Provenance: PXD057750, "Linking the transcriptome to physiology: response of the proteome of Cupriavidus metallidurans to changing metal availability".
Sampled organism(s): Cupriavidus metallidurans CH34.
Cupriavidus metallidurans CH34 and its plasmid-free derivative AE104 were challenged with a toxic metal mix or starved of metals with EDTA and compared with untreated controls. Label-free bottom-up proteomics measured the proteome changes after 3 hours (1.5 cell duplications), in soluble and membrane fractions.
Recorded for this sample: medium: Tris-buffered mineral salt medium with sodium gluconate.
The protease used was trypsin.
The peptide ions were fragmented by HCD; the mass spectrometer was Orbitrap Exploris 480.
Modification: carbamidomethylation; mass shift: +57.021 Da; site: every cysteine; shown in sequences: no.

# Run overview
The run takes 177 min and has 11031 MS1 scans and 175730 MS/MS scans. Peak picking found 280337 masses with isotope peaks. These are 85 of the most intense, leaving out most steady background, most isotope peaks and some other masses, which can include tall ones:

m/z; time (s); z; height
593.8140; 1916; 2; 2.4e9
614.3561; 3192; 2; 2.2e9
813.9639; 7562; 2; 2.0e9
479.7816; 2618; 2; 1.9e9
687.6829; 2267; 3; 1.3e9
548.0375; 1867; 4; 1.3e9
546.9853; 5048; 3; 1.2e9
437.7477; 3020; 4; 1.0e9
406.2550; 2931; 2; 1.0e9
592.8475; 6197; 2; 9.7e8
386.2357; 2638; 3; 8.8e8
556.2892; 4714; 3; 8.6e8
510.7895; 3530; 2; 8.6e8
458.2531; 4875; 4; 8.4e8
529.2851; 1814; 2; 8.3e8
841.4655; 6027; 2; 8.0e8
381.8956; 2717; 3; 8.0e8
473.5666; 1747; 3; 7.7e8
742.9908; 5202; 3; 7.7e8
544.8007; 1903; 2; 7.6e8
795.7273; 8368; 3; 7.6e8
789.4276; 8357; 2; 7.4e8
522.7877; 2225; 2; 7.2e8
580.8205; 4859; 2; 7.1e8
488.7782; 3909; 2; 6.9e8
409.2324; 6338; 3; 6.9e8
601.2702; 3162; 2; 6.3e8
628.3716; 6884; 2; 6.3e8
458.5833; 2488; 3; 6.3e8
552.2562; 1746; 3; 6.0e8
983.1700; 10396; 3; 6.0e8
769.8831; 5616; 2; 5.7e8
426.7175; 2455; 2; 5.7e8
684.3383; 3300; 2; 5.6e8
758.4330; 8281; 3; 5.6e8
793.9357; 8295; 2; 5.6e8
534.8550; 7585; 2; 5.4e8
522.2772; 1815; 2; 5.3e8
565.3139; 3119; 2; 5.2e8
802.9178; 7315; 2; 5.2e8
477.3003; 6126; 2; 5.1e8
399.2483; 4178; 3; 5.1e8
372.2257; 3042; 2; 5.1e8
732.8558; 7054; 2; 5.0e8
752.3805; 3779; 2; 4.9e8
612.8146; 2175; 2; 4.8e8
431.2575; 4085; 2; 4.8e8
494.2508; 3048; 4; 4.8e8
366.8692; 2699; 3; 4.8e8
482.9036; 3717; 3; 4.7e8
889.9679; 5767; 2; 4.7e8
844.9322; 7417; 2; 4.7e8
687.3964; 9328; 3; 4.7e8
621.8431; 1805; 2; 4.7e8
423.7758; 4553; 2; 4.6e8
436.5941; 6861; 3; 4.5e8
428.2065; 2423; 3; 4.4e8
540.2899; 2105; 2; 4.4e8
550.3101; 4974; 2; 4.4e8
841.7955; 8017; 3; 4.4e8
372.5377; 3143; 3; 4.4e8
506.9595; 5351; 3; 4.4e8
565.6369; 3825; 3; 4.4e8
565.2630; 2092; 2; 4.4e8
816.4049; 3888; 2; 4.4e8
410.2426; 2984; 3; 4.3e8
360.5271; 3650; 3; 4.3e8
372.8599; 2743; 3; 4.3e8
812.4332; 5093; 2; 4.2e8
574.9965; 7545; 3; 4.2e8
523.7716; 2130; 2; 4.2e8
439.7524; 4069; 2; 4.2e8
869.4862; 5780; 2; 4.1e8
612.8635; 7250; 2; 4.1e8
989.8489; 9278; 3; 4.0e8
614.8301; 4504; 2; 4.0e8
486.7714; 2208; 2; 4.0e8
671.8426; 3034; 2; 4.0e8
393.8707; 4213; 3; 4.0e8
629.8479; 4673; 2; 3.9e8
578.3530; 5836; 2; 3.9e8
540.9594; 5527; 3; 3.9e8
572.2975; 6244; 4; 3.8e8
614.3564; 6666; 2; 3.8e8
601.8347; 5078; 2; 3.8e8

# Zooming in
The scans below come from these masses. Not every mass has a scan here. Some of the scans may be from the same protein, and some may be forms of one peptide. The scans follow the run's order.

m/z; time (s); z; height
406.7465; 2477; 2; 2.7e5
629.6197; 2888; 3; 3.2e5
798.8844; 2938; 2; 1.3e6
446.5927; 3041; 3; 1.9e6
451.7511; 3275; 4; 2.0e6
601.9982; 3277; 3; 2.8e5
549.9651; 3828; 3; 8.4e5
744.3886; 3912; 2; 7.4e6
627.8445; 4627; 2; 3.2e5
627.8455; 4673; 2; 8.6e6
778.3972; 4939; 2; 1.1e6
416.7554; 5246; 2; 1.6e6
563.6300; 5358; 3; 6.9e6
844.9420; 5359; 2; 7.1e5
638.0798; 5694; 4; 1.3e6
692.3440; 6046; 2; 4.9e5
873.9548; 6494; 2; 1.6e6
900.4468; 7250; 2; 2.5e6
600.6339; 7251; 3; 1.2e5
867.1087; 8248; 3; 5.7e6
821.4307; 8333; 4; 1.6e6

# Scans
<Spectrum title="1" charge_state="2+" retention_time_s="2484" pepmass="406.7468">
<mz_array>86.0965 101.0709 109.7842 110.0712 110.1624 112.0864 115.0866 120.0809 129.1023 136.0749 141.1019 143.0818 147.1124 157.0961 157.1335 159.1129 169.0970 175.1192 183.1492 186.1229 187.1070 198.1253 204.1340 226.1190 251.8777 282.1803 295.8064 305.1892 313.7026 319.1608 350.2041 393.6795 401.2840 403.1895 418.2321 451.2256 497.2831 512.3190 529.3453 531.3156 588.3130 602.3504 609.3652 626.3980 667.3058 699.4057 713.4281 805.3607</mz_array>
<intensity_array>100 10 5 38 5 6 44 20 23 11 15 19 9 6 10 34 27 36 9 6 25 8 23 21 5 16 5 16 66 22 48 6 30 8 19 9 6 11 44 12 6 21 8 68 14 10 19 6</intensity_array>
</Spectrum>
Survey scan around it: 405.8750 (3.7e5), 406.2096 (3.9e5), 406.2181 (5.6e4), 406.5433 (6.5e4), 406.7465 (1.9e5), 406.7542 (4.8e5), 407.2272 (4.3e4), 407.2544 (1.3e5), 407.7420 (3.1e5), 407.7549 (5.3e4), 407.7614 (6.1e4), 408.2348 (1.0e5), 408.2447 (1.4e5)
Ranked matches:
1. IPAIVDGK (0.99)
Fragment ions:
- immonium L/I, 86.0965
- y1-H2O+, 129.1023
- y1+, 147.1124
- a2+, 183.1492
- y2-H2O+, 186.1229
- y2-NH3+, 187.1070
- y2+, 204.1340
- b3+, 282.1803
- y3+, 319.1608
- y7++, 350.2041
- y4+, 418.2321
- y5+, 531.3156
- y6+, 602.3504
- b6+, 609.3652
- y7+, 699.4057
Apparently also in the isolation window: VSPQLLR [z=2] - y1+ 175.1192, y3+ 401.2840, y4+ 529.3453, y5+ 626.3980, y6+ 713.4281

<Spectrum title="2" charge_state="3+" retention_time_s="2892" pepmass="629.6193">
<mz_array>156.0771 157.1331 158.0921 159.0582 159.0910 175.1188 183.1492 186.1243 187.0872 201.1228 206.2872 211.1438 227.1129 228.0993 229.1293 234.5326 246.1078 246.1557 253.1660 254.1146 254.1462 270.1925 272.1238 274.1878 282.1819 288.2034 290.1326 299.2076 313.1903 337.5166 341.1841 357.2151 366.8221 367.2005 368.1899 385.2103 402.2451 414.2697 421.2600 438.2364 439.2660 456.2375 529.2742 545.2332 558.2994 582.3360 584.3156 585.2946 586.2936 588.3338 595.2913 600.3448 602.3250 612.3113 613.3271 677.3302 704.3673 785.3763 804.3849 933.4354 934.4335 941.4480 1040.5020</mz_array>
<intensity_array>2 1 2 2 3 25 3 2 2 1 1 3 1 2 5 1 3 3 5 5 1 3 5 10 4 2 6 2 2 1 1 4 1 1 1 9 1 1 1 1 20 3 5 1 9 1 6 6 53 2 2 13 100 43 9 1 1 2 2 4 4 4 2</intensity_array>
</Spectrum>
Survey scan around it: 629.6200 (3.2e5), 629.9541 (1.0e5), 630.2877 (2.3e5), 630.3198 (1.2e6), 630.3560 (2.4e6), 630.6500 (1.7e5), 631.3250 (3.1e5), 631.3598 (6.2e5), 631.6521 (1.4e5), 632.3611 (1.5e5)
Ranked matches:
1. MWTDAGGQVHEAASGDVR (0.85)
Fragment ions:
- y1-NH3+, 158.0921
- immonium W, 159.0910
- y1+, 175.1188
- internal EAA-H2O, 254.1146
- internal EAA, 272.1238
- y2+, 274.1878
- a2+, 290.1326
- y6-H2O+, 586.2936
- y14++, 677.3302
- y16++, 785.3763
- y8+, 804.3849
- y9+, 941.4480
- y10+, 1040.5020

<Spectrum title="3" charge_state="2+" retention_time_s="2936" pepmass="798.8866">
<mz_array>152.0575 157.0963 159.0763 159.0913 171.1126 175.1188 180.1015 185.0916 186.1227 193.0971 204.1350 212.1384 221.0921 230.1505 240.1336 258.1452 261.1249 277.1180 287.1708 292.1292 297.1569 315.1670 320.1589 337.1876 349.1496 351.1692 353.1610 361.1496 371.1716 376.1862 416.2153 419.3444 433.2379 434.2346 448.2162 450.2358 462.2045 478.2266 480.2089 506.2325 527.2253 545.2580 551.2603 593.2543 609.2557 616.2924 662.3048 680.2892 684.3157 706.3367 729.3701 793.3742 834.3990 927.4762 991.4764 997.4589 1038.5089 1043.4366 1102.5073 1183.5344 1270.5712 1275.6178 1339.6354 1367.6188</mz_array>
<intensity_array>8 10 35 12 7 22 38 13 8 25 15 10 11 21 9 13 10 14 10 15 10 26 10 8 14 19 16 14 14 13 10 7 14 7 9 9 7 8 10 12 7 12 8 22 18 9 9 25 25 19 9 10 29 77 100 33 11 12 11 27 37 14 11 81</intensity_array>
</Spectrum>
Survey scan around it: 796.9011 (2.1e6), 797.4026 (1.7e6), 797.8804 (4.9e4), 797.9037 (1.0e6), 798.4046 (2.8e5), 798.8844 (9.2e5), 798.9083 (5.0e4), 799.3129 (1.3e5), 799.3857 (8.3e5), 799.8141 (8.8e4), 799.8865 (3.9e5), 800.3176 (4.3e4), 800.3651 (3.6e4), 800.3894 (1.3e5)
Ranked matches:
1. TKPSWYQISSEDR (0.99)
Fragment ions:
- immonium W, 159.0913
- y1+, 175.1188
- b2-H2O+, 212.1384
- b2+, 230.1505
- internal PSW-H2O, 353.1610
- internal PSW, 371.1716
- internal QISS, 416.2153
- y5+, 593.2543
- y11++, 684.3157
- y6+, 706.3367
- y7+, 834.3990
- y8+, 997.4589
- y9+, 1183.5344
- y10+, 1270.5712
- y11+, 1367.6188

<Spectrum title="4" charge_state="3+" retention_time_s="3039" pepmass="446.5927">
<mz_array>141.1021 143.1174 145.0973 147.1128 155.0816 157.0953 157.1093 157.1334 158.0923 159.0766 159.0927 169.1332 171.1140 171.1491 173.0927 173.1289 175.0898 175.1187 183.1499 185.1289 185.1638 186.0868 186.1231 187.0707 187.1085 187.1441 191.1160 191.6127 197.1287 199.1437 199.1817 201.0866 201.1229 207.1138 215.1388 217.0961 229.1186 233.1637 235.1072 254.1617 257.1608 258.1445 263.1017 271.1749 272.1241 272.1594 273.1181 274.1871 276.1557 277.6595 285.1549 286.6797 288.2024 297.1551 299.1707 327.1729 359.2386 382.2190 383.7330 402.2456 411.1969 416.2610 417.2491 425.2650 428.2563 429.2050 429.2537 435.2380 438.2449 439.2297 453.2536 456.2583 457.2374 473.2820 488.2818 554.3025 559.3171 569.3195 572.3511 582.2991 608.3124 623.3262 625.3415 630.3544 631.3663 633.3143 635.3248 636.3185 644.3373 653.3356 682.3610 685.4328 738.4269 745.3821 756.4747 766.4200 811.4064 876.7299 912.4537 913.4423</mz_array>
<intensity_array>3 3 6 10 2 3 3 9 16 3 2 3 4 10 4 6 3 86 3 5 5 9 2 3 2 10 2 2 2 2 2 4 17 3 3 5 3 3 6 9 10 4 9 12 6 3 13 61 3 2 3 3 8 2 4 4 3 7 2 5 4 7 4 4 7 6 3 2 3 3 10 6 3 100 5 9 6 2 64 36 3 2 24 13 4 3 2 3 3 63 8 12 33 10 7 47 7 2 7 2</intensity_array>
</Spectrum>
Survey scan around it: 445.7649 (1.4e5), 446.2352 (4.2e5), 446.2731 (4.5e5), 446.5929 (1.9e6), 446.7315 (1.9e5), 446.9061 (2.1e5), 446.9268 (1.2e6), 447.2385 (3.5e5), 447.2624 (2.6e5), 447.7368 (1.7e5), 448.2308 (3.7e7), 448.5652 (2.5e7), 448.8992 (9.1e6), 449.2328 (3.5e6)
Ranked matches:
1. RPQAEALVGQLR (0.99)
Fragment ions:
- internal VG, 157.0953
- y1-H2O+, 157.1093
- internal AL-CO, 157.1334
- y1-NH3+, 158.0923
- internal AE-CO, 173.0927
- y1+, 175.1187
- internal AL, 185.1289
- internal GQ, 186.0868
- b3++, 191.6127
- internal AE, 201.0866
- b2+, 254.1617
- y2-NH3+, 271.1749
- internal AEA, 272.1241
- internal VGQ, 285.1549
- y5++, 286.6797
- y2+, 288.2024
- internal PQA, 297.1551
- internal GQL, 299.1707
- b6++, 327.1729
- b3+, 382.2190
- y3+, 416.2610
- b4+, 453.2536
- y4-NH3+, 456.2583
- y4+, 473.2820
- y5+, 572.3511
- b5+, 582.2991
- b6-H2O+, 635.3248
- b6+, 653.3356
- y6+, 685.4328
- a7+, 738.4269
- y7+, 756.4747
- b7+, 766.4200
Apparently also in the isolation window: VVDLTEGAHIER [z=3] - b2+ 199.1437, y4+ 554.3025, y5+ 625.3415, y6+ 682.3610, y7+ 811.4064, y8+ 912.4537

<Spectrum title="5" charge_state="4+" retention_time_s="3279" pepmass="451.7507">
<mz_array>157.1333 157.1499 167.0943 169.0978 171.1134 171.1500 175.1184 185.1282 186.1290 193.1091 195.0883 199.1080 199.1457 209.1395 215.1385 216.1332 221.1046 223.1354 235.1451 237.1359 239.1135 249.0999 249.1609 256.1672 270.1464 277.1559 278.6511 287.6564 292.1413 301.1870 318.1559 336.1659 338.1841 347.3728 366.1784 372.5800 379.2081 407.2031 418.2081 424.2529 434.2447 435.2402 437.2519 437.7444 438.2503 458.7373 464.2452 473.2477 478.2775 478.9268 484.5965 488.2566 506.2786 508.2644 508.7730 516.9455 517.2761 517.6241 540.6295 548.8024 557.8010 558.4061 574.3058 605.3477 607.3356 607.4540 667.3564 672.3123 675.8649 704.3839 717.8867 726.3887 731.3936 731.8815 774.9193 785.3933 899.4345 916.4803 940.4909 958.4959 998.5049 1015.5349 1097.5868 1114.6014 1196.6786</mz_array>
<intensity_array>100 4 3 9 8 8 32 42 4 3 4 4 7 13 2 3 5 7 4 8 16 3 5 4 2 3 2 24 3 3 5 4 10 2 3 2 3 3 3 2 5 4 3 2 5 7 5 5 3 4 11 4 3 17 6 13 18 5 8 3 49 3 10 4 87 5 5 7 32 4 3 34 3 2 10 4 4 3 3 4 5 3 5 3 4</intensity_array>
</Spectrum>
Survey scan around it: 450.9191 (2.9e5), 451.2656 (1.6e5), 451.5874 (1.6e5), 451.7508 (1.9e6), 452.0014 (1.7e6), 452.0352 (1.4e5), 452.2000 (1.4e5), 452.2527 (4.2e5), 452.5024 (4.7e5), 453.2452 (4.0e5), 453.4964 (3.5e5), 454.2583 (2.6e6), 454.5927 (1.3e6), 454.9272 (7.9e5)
Ranked matches:
1. ALAPTHVVVNIDENRR (0.99)
Fragment ions:
- a2+, 157.1333
- internal AP, 169.0978
- internal PT-CO, 171.1134
- internal VV-CO, 171.1500
- y1+, 175.1184
- b2+, 185.1282
- internal PT, 199.1080
- internal VV, 199.1457
- internal HV-CO, 209.1395
- internal TH-H2O, 221.1046
- y3++, 223.1354
- internal HV, 237.1359
- internal TH, 239.1135
- b3+, 256.1672
- internal APT, 270.1464
- y4-H2O++, 278.6511
- y4++, 287.6564
- y5-H2O++, 336.1659
- internal THV, 338.1841
- internal APTH, 407.2031
- internal THVV, 437.2519
- y7++, 458.7373
- y12+++, 484.5965
- y8++, 508.2644
- y13+++, 516.9455
- y13+++ iso1, 517.2761
- y14+++, 540.6295
- y9-H2O++, 548.8024
- y9++, 557.8010
- y4+, 574.3058
- y10++, 607.3356
- y11-NH3++, 667.3564
- y5-NH3+, 672.3123
- y11++, 675.8649
- y12++, 726.3887
- y13++, 774.9193
- y6-NH3+, 785.3933
- y7-NH3+, 899.4345
- y8-NH3+, 998.5049
- y8+, 1015.5349
- y9+, 1114.6014

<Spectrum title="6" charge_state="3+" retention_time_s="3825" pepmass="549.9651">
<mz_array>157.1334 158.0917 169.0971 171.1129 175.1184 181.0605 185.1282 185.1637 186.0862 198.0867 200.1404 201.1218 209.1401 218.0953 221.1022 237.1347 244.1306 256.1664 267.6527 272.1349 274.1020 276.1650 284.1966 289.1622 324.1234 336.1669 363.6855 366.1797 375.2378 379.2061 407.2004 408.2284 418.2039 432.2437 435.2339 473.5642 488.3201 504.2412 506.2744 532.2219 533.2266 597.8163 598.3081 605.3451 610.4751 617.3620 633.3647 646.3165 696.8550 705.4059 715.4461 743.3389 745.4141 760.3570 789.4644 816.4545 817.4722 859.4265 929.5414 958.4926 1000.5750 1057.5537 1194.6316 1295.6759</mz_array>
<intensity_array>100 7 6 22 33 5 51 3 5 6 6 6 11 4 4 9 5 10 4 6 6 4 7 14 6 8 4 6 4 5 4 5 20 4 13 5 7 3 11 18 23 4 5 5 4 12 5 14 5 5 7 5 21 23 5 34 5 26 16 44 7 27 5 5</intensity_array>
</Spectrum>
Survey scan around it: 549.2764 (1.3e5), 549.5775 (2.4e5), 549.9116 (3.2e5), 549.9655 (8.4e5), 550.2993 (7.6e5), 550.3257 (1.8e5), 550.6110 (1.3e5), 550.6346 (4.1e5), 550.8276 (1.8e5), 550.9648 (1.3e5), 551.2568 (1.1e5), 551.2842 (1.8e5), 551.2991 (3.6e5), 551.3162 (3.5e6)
Against scan 5, this peptide measures about 156.10 Da lighter. Recurring here: scan 5's b2+, b3+ and y1+. Shifted by that mass, divided by the ion's charge: that scan's y4+ to 418.2039 (y3+ here), y8+ to 859.4265 (y7+ here), y9+ to 958.4926 (y8+ here), y11++ to 597.8163 (y10++ here), y13++ to 696.8550 (y12++ here).
Ranked matches:
1. ALAPTHVVVNIDENR (0.99)
Fragment ions:
- a2+, 157.1334
- y1-NH3+, 158.0917
- internal AP, 169.0971
- y1+, 175.1184
- b2+, 185.1282
- internal HV-CO, 209.1401
- internal HV, 237.1347
- b3+, 256.1664
- y2-NH3+, 272.1349
- y2+, 289.1622
- internal PTH, 336.1669
- internal APTH, 407.2004
- y3+, 418.2039
- internal PTHV, 435.2339
- y4+, 533.2266
- y10++, 597.8163
- y5+, 646.3165
- y12++, 696.8550
- y6-NH3+, 743.3389
- y6+, 760.3570
- b8+, 789.4644
- y7+, 859.4265
- y8+, 958.4926
- y9+, 1057.5537
- y10+, 1194.6316
- y11+, 1295.6759
Apparently also in the isolation window: VALAQEIVTR [z=2] - b2+ 171.1129, y2+ 276.1650, b3+ 284.1966, y3+ 375.2378, y4+ 488.3201, y5+ 617.3620, y7+ 816.4545, y8+ 929.5414, y9+ 1000.5750

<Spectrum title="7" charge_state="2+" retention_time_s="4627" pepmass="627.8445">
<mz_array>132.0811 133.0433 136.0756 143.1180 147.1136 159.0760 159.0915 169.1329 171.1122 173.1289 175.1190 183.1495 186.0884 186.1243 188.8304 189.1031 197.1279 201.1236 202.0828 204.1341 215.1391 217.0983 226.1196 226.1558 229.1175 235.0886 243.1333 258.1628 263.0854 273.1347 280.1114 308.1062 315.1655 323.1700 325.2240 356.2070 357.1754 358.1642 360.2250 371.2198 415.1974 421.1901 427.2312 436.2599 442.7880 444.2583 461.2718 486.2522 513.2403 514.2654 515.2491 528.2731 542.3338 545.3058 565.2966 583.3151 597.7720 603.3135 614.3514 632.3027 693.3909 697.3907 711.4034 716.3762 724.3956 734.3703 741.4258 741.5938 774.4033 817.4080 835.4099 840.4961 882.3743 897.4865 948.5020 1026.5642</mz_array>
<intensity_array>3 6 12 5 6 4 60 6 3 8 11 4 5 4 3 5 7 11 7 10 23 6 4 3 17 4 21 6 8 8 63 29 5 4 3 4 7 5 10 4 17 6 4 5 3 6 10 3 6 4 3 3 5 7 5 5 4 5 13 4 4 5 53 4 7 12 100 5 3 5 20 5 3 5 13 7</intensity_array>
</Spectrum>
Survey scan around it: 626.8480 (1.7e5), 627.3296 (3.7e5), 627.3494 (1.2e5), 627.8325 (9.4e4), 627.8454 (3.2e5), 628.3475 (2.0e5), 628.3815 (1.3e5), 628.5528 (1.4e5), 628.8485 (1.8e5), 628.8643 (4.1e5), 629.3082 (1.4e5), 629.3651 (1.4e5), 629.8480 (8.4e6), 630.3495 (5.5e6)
Ranked matches:
1. VEWVPVTPATR (0.99)
Fragment ions:
- immonium W, 159.0915
- y1+, 175.1190
- a2+, 201.1236
- b2+, 229.1175
- y7++, 371.2198
- b3+, 415.1974
- y4-NH3+, 427.2312
- y4+, 444.2583
- b4+, 514.2654
- y5-NH3+, 528.2731
- y5+, 545.3058
- y7-NH3+, 724.3956
- y7+, 741.4258
- y8+, 840.4961
- y9+, 1026.5642

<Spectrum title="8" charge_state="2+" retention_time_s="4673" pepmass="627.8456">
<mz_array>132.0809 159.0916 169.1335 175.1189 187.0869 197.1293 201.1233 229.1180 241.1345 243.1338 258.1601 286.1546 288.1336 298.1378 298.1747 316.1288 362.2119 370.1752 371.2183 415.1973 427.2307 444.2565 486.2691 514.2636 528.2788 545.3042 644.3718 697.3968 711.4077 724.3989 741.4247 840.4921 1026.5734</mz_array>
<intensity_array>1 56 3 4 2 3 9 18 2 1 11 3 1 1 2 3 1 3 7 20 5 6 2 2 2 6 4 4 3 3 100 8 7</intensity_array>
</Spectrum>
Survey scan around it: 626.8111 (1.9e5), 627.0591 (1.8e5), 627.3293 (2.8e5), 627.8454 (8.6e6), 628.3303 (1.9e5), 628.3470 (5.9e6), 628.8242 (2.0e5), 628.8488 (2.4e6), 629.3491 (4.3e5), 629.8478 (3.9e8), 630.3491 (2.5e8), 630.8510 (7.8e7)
Same precursor as scan 7. Recurring here: scan 7's b4+, y1+, y4+, y5+, y7+, y7++, y8+ and y9+.
Ranked matches:
1. VEWVPVTPATR (0.99)
Fragment ions:
- immonium W, 159.0916
- internal VP-CO, 169.1335
- y1+, 175.1189
- internal VP, 197.1293
- a2+, 201.1233
- b2+, 229.1180
- internal WV-CO, 258.1601
- internal WV, 286.1546
- internal EW-CO, 288.1336
- internal PVT, 298.1747
- internal EW, 316.1288
- y7-H2O++, 362.2119
- y7++, 371.2183
- b3+, 415.1973
- y4-NH3+, 427.2307
- y4+, 444.2565
- a4+, 486.2691
- b4+, 514.2636
- y5-NH3+, 528.2788
- y5+, 545.3042
- y6+, 644.3718
- y7-NH3+, 724.3989
- y7+, 741.4247
- y8+, 840.4921
- y9+, 1026.5734

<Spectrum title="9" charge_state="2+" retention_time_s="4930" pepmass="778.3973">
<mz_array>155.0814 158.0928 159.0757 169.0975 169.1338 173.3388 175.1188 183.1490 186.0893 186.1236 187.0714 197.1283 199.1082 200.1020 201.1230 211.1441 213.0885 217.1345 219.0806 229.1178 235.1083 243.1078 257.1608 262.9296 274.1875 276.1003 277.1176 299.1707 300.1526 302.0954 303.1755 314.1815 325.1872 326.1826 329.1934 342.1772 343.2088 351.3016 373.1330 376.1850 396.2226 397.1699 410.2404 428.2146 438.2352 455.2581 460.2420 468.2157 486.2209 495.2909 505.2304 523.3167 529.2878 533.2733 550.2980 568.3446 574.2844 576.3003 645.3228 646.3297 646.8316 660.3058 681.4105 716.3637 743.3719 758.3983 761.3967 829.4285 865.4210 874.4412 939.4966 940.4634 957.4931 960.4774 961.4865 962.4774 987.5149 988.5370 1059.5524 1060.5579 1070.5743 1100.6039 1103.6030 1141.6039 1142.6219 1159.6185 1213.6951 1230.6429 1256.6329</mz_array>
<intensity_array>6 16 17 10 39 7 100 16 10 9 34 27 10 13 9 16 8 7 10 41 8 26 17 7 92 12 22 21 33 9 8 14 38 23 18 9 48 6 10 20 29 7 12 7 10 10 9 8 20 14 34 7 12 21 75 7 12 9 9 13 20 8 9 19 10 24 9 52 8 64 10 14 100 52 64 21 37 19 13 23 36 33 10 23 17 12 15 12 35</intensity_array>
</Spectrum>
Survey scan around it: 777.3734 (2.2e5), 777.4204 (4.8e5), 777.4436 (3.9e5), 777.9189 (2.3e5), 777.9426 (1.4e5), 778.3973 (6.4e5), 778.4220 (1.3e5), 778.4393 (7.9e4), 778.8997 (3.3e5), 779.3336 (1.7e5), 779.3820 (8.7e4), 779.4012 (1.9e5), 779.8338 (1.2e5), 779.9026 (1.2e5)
Ranked matches:
1. GELDAIQAQTWPAR (0.99)
Fragment ions:
- y1-NH3+, 158.0928
- a2+, 159.0757
- y1+, 175.1188
- b2+, 187.0714
- b3+, 300.1526
- y3-NH3+, 326.1826
- y3+, 343.2088
- b4-H2O+, 397.1699
- internal DAIQ, 428.2146
- b5-H2O+, 468.2157
- b5+, 486.2209
- y4+, 529.2878
- y6+, 758.3983
- y7+, 829.4285
- y8-H2O+, 939.4966
- y8-NH3+, 940.4634
- y8+, 957.4931
- y9+, 1070.5743
- y10+, 1141.6039
- y11+, 1256.6329

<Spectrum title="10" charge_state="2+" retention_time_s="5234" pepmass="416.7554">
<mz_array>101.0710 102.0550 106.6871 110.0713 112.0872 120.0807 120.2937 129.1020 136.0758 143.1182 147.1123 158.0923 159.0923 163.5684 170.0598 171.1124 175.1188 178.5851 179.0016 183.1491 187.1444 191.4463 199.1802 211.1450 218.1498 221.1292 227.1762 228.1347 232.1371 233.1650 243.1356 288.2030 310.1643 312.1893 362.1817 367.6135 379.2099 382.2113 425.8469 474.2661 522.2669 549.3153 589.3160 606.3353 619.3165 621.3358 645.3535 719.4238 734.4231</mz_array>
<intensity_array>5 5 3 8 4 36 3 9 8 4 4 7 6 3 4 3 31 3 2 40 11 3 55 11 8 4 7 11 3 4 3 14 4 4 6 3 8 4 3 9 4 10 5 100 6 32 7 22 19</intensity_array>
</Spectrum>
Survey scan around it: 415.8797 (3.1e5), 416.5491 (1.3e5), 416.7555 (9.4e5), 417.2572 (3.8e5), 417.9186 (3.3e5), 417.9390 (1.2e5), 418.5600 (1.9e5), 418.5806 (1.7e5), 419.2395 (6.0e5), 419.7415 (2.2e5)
Ranked matches:
1. LLGGIFGR (0.99)
Fragment ions:
- immonium R-NH3, 112.0872
- immonium F, 120.0807
- internal LG-CO, 143.1182
- y1-NH3+, 158.0923
- internal LG, 171.1124
- y1+, 175.1188
- a2+, 199.1802
- b2+, 227.1762
- internal LGG, 228.1347
- y2+, 232.1371
- y3-NH3+, 362.1817
- y3+, 379.2099
- y5+, 549.3153
- y6-NH3+, 589.3160
- y6+, 606.3353
- y7+, 719.4238

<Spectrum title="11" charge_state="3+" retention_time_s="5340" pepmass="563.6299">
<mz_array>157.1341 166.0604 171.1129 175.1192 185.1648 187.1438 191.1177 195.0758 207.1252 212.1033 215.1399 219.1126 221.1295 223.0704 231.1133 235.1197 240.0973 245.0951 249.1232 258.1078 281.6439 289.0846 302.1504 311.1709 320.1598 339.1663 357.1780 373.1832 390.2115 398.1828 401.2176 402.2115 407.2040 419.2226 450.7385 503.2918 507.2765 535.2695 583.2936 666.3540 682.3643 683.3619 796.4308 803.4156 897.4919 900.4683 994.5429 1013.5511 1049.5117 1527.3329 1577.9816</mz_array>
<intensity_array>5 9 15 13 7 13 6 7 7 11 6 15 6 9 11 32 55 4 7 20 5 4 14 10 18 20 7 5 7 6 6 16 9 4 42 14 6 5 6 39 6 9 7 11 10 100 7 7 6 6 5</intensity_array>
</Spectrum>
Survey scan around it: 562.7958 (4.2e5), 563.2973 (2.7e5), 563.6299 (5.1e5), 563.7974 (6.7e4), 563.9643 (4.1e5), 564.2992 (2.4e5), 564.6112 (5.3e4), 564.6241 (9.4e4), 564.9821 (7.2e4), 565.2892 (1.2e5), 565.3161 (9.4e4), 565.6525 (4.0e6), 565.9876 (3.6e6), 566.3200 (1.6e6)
Ranked matches:
1. EQVAFTIPHYIAGSR (0.99)
Fragment ions:
- internal VA, 171.1129
- y1+, 175.1192
- internal TI-CO, 187.1438
- internal AF-CO, 191.1177
- internal PH-CO, 207.1252
- internal TI, 215.1399
- internal AF, 219.1126
- internal FT-CO, 221.1295
- internal FT-H2O, 231.1133
- internal PH, 235.1197
- b2-H2O+, 240.0973
- internal FT, 249.1232
- b2+, 258.1078
- y3-NH3+, 302.1504
- internal AFT, 320.1598
- b3-H2O+, 339.1663
- b3+, 357.1780
- y4-NH3+, 373.1832
- y4+, 390.2115
- internal PHY, 398.1828
- y7++, 402.2115
- y8++, 450.7385
- y5+, 503.2918
- y9++, 507.2765
- y6+, 666.3540
- y7+, 803.4156
- y8+, 900.4683
- y9+, 1013.5511

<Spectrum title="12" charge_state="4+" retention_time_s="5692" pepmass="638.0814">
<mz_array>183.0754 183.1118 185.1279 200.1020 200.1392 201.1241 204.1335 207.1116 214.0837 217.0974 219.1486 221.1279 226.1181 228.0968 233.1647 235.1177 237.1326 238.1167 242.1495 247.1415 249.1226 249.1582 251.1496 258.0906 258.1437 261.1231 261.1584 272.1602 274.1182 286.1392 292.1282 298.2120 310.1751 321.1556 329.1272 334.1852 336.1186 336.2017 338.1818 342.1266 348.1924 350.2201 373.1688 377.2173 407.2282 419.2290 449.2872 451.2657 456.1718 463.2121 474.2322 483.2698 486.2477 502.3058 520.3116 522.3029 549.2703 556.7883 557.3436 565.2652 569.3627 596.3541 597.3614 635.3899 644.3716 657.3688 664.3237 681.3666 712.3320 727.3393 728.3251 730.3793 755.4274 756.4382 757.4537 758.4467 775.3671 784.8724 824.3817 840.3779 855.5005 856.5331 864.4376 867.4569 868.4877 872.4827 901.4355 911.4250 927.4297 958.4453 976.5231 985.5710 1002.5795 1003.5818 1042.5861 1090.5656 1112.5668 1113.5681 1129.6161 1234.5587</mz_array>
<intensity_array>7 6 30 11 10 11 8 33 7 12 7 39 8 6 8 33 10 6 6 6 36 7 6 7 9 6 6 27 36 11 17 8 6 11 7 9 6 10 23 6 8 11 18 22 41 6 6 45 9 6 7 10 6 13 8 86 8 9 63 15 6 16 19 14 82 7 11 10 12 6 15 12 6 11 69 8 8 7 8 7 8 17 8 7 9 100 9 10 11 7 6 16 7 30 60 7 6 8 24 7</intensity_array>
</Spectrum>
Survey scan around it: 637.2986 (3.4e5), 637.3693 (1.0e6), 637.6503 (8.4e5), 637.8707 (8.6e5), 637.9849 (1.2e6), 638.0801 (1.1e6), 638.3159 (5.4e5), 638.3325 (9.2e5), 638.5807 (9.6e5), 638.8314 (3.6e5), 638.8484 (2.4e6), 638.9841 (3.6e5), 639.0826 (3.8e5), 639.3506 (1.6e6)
Ranked matches:
1. TFVPHVIVTHPCAPEDNLALYR (0.90)
Fragment ions:
- a2+, 221.1279
- b2+, 249.1226
- y2-NH3+, 321.1556
- y2+, 338.1818
- b3+, 348.1924
- y3+, 451.2657
- y4+, 522.3029
- y5+, 635.3899
- b6+, 681.3666
- b13++, 730.3793

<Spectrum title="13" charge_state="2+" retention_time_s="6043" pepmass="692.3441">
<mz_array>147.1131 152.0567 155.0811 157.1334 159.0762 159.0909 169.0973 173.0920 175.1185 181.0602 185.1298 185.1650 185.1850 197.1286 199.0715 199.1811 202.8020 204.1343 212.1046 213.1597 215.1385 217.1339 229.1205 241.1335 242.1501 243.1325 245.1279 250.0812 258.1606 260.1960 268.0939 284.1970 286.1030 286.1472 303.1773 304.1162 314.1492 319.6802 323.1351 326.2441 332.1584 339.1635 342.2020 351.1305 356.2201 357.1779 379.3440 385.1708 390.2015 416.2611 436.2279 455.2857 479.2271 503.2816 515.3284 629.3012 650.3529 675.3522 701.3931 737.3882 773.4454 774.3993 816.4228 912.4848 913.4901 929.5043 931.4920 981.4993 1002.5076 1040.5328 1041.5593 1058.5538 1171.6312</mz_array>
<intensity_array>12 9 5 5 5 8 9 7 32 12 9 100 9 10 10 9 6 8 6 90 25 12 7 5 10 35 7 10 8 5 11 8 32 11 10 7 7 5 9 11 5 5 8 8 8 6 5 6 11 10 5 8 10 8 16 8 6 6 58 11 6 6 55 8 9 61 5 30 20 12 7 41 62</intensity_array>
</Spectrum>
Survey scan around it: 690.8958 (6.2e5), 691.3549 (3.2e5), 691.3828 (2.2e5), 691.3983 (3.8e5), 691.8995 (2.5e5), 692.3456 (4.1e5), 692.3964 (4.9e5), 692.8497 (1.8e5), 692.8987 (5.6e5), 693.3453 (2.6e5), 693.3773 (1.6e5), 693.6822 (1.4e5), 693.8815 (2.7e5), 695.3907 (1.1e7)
Ranked matches:
1. ESSVPFSFIADGK (0.90)
Fragment ions:
- y1+, 147.1131
- b2-H2O+, 199.0715
- y2+, 204.1343
- b3-H2O+, 286.1030
- b3+, 304.1162
- b4-H2O+, 385.1708
- y4+, 390.2015
- y5+, 503.2816
- b6-H2O+, 629.3012
- y6+, 650.3529
- y7+, 737.3882
- y9+, 981.4993

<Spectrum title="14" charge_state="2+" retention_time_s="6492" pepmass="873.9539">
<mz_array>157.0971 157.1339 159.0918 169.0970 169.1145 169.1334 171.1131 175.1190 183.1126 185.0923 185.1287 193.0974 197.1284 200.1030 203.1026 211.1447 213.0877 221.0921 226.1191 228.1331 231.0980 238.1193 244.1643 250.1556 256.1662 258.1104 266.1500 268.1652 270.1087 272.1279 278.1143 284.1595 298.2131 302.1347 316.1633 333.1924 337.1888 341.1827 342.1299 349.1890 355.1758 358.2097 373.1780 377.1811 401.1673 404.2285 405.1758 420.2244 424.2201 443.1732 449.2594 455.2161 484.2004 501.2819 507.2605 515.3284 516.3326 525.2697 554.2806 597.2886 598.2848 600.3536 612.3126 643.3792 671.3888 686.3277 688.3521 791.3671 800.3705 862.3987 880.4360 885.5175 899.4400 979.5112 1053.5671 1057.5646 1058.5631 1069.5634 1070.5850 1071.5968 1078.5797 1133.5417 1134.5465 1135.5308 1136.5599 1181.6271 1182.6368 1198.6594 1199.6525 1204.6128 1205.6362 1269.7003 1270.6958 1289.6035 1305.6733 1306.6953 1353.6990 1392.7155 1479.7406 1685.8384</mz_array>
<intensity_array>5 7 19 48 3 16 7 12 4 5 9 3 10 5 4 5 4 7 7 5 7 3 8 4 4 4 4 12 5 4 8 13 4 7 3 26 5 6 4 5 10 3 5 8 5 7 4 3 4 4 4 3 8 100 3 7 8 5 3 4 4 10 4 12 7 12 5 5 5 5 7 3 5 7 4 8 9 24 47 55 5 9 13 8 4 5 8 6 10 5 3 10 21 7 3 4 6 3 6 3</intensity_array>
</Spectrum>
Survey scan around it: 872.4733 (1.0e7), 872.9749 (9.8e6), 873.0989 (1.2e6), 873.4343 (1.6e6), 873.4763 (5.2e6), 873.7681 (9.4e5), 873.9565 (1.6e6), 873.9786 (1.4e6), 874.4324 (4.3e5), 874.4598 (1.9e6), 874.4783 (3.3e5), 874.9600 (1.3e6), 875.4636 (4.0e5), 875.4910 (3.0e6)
Ranked matches:
1. APVSSTFGDTIAVPAWK (0.99)
Fragment ions:
- immonium W, 159.0918
- b2+, 169.0970
- b3-H2O+, 250.1556
- internal PVS-H2O, 266.1500
- b3+, 268.1652
- internal PVS, 284.1595
- y2-NH3+, 316.1633
- y2+, 333.1924
- b4-H2O+, 337.1888
- internal PAW, 355.1758
- y3+, 404.2285
- b5-H2O+, 424.2201
- y4+, 501.2819
- b6-H2O+, 525.2697
- y5+, 600.3536
- y6+, 671.3888
- y13-NH3++, 688.3521
- b9+, 862.3987
- y8+, 885.5175
- y10+, 1057.5646
- y10+ iso1, 1058.5631
- y12+, 1305.6733
- y13+, 1392.7155
- y14+, 1479.7406

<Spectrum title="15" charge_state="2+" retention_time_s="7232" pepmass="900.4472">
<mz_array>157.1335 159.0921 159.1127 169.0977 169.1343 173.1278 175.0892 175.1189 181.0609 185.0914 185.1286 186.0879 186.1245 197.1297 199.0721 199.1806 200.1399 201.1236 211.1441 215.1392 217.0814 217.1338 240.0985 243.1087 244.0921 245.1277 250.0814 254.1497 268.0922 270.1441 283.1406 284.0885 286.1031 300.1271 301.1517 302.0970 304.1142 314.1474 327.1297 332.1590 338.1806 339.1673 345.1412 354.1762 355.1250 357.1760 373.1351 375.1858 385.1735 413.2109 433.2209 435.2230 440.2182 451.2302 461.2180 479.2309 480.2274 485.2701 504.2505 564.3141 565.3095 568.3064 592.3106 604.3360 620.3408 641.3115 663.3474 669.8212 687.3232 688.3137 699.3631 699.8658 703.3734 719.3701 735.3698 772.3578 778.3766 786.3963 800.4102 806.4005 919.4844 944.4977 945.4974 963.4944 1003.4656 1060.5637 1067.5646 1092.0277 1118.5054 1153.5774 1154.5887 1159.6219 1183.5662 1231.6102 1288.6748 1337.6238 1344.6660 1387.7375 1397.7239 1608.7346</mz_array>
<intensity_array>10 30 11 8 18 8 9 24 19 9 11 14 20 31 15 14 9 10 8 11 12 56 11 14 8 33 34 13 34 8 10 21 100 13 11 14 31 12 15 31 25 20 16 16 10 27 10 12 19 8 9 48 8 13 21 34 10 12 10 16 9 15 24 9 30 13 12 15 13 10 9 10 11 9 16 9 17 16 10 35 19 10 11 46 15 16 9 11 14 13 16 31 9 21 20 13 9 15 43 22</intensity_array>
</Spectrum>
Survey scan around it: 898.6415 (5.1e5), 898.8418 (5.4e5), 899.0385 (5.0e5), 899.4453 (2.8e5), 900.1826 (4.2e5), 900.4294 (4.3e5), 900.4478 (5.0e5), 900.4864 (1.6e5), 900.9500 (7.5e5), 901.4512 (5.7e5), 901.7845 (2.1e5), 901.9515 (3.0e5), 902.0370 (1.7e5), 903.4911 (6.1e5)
Compared with scan 13, this peptide measures about 416.21 Da heavier. The peaks in common include that scan's b3+. Shifted by that mass: that scan's y2+ to 620.3408 (y6+ here), y4+ to 806.4005 (y8+ here), y5+ to 919.4844 (y9+ here), y7+ to 1153.5774 (y11+ here), y9+ to 1397.7239 (y13+ here).
Ranked matches:
1. ESSVPFSFIADGKPVGY (0.99)
Fragment ions:
- b2-H2O+, 199.0721
- b2+, 217.0814
- internal ADG, 244.0921
- internal PVG, 254.1497
- b3-H2O+, 286.1031
- internal DGK, 301.1517
- b3+, 304.1142
- internal PFS-H2O, 314.1474
- internal PFS, 332.1590
- internal IADG, 357.1760
- b4-H2O+, 385.1735
- y4+, 435.2230
- internal PFSF, 479.2309
- internal PFSFI, 592.3106
- y6+, 620.3408
- internal PFSFIA, 663.3474
- y13++, 699.3631
- y13++ iso1, 699.8658
- y7+, 735.3698
- y8+, 806.4005
- y9+, 919.4844
- y11+, 1153.5774
- y11+ iso1, 1154.5887
- y13+, 1397.7239

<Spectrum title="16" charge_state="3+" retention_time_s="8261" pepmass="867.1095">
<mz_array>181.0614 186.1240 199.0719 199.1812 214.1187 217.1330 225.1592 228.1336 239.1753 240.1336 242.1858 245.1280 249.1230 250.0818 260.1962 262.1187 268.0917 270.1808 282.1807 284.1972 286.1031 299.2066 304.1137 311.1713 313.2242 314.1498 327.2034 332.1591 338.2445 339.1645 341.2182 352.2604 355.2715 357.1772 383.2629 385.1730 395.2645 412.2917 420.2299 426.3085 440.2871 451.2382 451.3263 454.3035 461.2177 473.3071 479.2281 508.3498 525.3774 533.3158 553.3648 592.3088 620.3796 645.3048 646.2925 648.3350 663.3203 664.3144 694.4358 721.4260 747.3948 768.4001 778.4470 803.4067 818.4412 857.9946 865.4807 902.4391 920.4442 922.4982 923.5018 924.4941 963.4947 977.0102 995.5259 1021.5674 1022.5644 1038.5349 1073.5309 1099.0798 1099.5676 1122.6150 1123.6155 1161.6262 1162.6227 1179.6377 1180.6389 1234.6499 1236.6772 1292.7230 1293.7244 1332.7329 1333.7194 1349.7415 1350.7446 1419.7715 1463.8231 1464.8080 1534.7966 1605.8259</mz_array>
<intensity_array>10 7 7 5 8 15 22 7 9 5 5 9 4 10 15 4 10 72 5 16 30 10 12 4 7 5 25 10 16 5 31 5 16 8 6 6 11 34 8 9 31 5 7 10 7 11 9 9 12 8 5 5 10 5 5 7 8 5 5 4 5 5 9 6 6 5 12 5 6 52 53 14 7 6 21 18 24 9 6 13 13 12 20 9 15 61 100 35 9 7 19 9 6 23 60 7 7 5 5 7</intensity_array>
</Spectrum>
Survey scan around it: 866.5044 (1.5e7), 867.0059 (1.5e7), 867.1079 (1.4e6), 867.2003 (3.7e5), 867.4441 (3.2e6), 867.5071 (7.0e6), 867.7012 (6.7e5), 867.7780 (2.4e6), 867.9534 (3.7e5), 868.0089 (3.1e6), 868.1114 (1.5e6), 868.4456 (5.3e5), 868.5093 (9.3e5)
Relative to scan 15, this peptide measures about 799.43 Da heavier. The peaks in common include that scan's b3+. Moved by the same mass, divided by the ion's charge: scan 15's y4+ to 1234.6499 (y11+ here), y6+ to 1419.7715 (y13+ here), y7+ to 1534.7966 (y14+ here), y8+ to 1605.8259 (y15+ here), y13++ to 1099.0798 (y20++ here).
Ranked matches:
1. ESSVPFSFIADGKPVGYAVDLCLK (0.99)
Fragment ions:
- b2-H2O+, 199.0719
- y2-H2O+, 242.1858
- y2+, 260.1962
- b3-H2O+, 286.1031
- b3+, 304.1137
- b4-H2O+, 385.1730
- y3+, 420.2299
- y4+, 533.3158
- y5+, 648.3350
- y6+, 747.3948
- y15++, 803.4067
- y7+, 818.4412
- y17-H2O++, 924.4941
- y8-H2O+, 963.4947
- y18++, 977.0102
- y9+, 1038.5349
- y20++, 1099.0798
- y11+, 1234.6499
- y13+, 1419.7715
- y14+, 1534.7966
- y15+, 1605.8259

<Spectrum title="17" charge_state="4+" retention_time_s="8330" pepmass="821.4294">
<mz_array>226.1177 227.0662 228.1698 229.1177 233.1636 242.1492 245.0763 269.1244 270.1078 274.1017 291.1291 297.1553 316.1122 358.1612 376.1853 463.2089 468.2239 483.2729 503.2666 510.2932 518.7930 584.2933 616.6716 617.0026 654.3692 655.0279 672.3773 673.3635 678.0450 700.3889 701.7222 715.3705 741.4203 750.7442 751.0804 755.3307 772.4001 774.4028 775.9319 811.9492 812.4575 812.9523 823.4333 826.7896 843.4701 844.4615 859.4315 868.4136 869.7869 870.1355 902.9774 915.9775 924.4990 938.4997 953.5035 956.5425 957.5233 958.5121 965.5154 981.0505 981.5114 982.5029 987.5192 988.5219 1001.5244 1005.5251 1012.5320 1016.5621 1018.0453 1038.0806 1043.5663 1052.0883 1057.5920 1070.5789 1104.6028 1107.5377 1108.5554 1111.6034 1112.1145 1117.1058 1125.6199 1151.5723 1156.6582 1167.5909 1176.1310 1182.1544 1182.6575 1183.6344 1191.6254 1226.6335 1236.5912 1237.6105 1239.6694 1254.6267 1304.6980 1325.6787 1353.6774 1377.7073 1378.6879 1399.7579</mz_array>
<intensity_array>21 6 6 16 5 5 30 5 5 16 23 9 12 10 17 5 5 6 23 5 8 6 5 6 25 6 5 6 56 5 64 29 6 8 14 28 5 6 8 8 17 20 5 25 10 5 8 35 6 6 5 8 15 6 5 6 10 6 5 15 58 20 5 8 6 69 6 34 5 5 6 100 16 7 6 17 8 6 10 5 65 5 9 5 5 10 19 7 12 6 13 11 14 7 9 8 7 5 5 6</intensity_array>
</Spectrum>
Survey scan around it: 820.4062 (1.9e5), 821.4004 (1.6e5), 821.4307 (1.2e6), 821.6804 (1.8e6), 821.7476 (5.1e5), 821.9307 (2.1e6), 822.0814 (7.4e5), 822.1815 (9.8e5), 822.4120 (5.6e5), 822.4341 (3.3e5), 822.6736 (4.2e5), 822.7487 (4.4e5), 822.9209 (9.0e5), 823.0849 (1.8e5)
Ranked matches:
1. KVITLDASHASLASRPAEIAAFIDEAAATASQG (0.90)
Fragment ions:
- b2+, 228.1698
- y3-NH3+, 274.1017
- y3+, 291.1291
- internal DEA, 316.1122
- internal IDE, 358.1612
- internal FID, 376.1853
- y5+, 463.2089
- b9++, 483.2729
- b10++, 518.7930
- b18+++, 616.6716
- b18+++ iso1, 617.0026
- b13++, 654.3692
- b20+++, 678.0450
- b21+++, 701.7222
- b22+++, 750.7442
- b22+++ iso1, 751.0804
- b15++, 775.9319
- b24+++, 826.7896
- b25+++, 869.7869
- b18-NH3++, 915.9775
- b18++, 924.4990
- b19++, 981.0505
- b20++, 1016.5621
- b21-NH3++, 1043.5663
- b21++, 1052.0883
- b22-NH3++, 1117.1058
- b22++, 1125.6199
- b23++, 1182.1544
- b23++ iso1, 1182.6575
- b24++, 1239.6694

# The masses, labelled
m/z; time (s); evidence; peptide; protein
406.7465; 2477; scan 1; IPAIVDGK; ABC-type transporter, periplasmic component, probable glutamate and aspartate transporter (Q1LKA9)
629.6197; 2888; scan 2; MWTDAGGQVHEAASGDVR; Periplasmic metal ion binding protein (Q1LS90)
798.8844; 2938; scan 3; TKPSWYQISSEDR; AB hydrolase-1 domain-containing protein (Q1LDF7)
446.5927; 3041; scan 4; RPQAEALVGQLR; Periplasmic metal ion binding protein (Q1LS90)
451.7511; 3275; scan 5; ALAPTHVVVNIDENRR; Periplasmic metal ion binding protein (Q1LS90)
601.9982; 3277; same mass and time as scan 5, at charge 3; ALAPTHVVVNIDENRR; Periplasmic metal ion binding protein (Q1LS90)
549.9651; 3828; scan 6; ALAPTHVVVNIDENR; Periplasmic metal ion binding protein (Q1LS90)
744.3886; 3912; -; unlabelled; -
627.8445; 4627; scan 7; VEWVPVTPATR; ABC-type transporter, periplasmic component, probable glutamate and aspartate transporter (Q1LKA9)
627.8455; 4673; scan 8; VEWVPVTPATR; ABC-type transporter, periplasmic component, probable glutamate and aspartate transporter (Q1LKA9)
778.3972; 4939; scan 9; GELDAIQAQTWPAR; Periplasmic metal ion binding protein (Q1LS90)
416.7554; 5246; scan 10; LLGGIFGR; Periplasmic metal ion binding protein (Q1LS90)
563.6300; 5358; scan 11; EQVAFTIPHYIAGSR; ABC-type transporter, periplasmic component, probable glutamate and aspartate transporter (Q1LKA9)
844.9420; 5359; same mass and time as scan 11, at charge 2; EQVAFTIPHYIAGSR; ABC-type transporter, periplasmic component, probable glutamate and aspartate transporter (Q1LKA9)
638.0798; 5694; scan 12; TFVPHVIVTHPCAPEDNLALYR; Periplasmic metal ion binding protein (Q1LS90)
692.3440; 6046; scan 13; ESSVPFSFIADGK; ABC-type transporter, periplasmic component, probable glutamate and aspartate transporter (Q1LKA9)
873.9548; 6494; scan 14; APVSSTFGDTIAVPAWK; AB hydrolase-1 domain-containing protein (Q1LDF7)
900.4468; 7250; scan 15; ESSVPFSFIADGKPVGY; ABC-type transporter, periplasmic component, probable glutamate and aspartate transporter (Q1LKA9)
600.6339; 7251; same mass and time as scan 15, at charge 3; ESSVPFSFIADGKPVGY; ABC-type transporter, periplasmic component, probable glutamate and aspartate transporter (Q1LKA9)
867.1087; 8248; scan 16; ESSVPFSFIADGKPVGYAVDLCLK; ABC-type transporter, periplasmic component, probable glutamate and aspartate transporter (Q1LKA9)
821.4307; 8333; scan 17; KVITLDASHASLASRPAEIAAFIDEAAATASQG; AB hydrolase-1 domain-containing protein (Q1LDF7)

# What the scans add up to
- Scans 1, 7, 8, 11, 13, 15 and 16: 6 peptides of ABC-type transporter, periplasmic component, probable glutamate and aspartate transporter (Rmet_2540, Q1LKA9). These scans cover residues 57-80, 96-114 and 130-144 of its 310 residues.
- Scans 2, 4, 5, 6, 9, 10 and 12: 7 peptides of Periplasmic metal ion binding protein (Rmet_0100, Q1LS90). These scans cover residues 1-18, 72-87 and 95-150 of its 280 residues.
- Scans 3, 14 and 17: 3 peptides of AB hydrolase-1 domain-containing protein (Rmet_4957, Q1LDF7). These scans cover residues 153-182 and 200-232 of its 232 residues.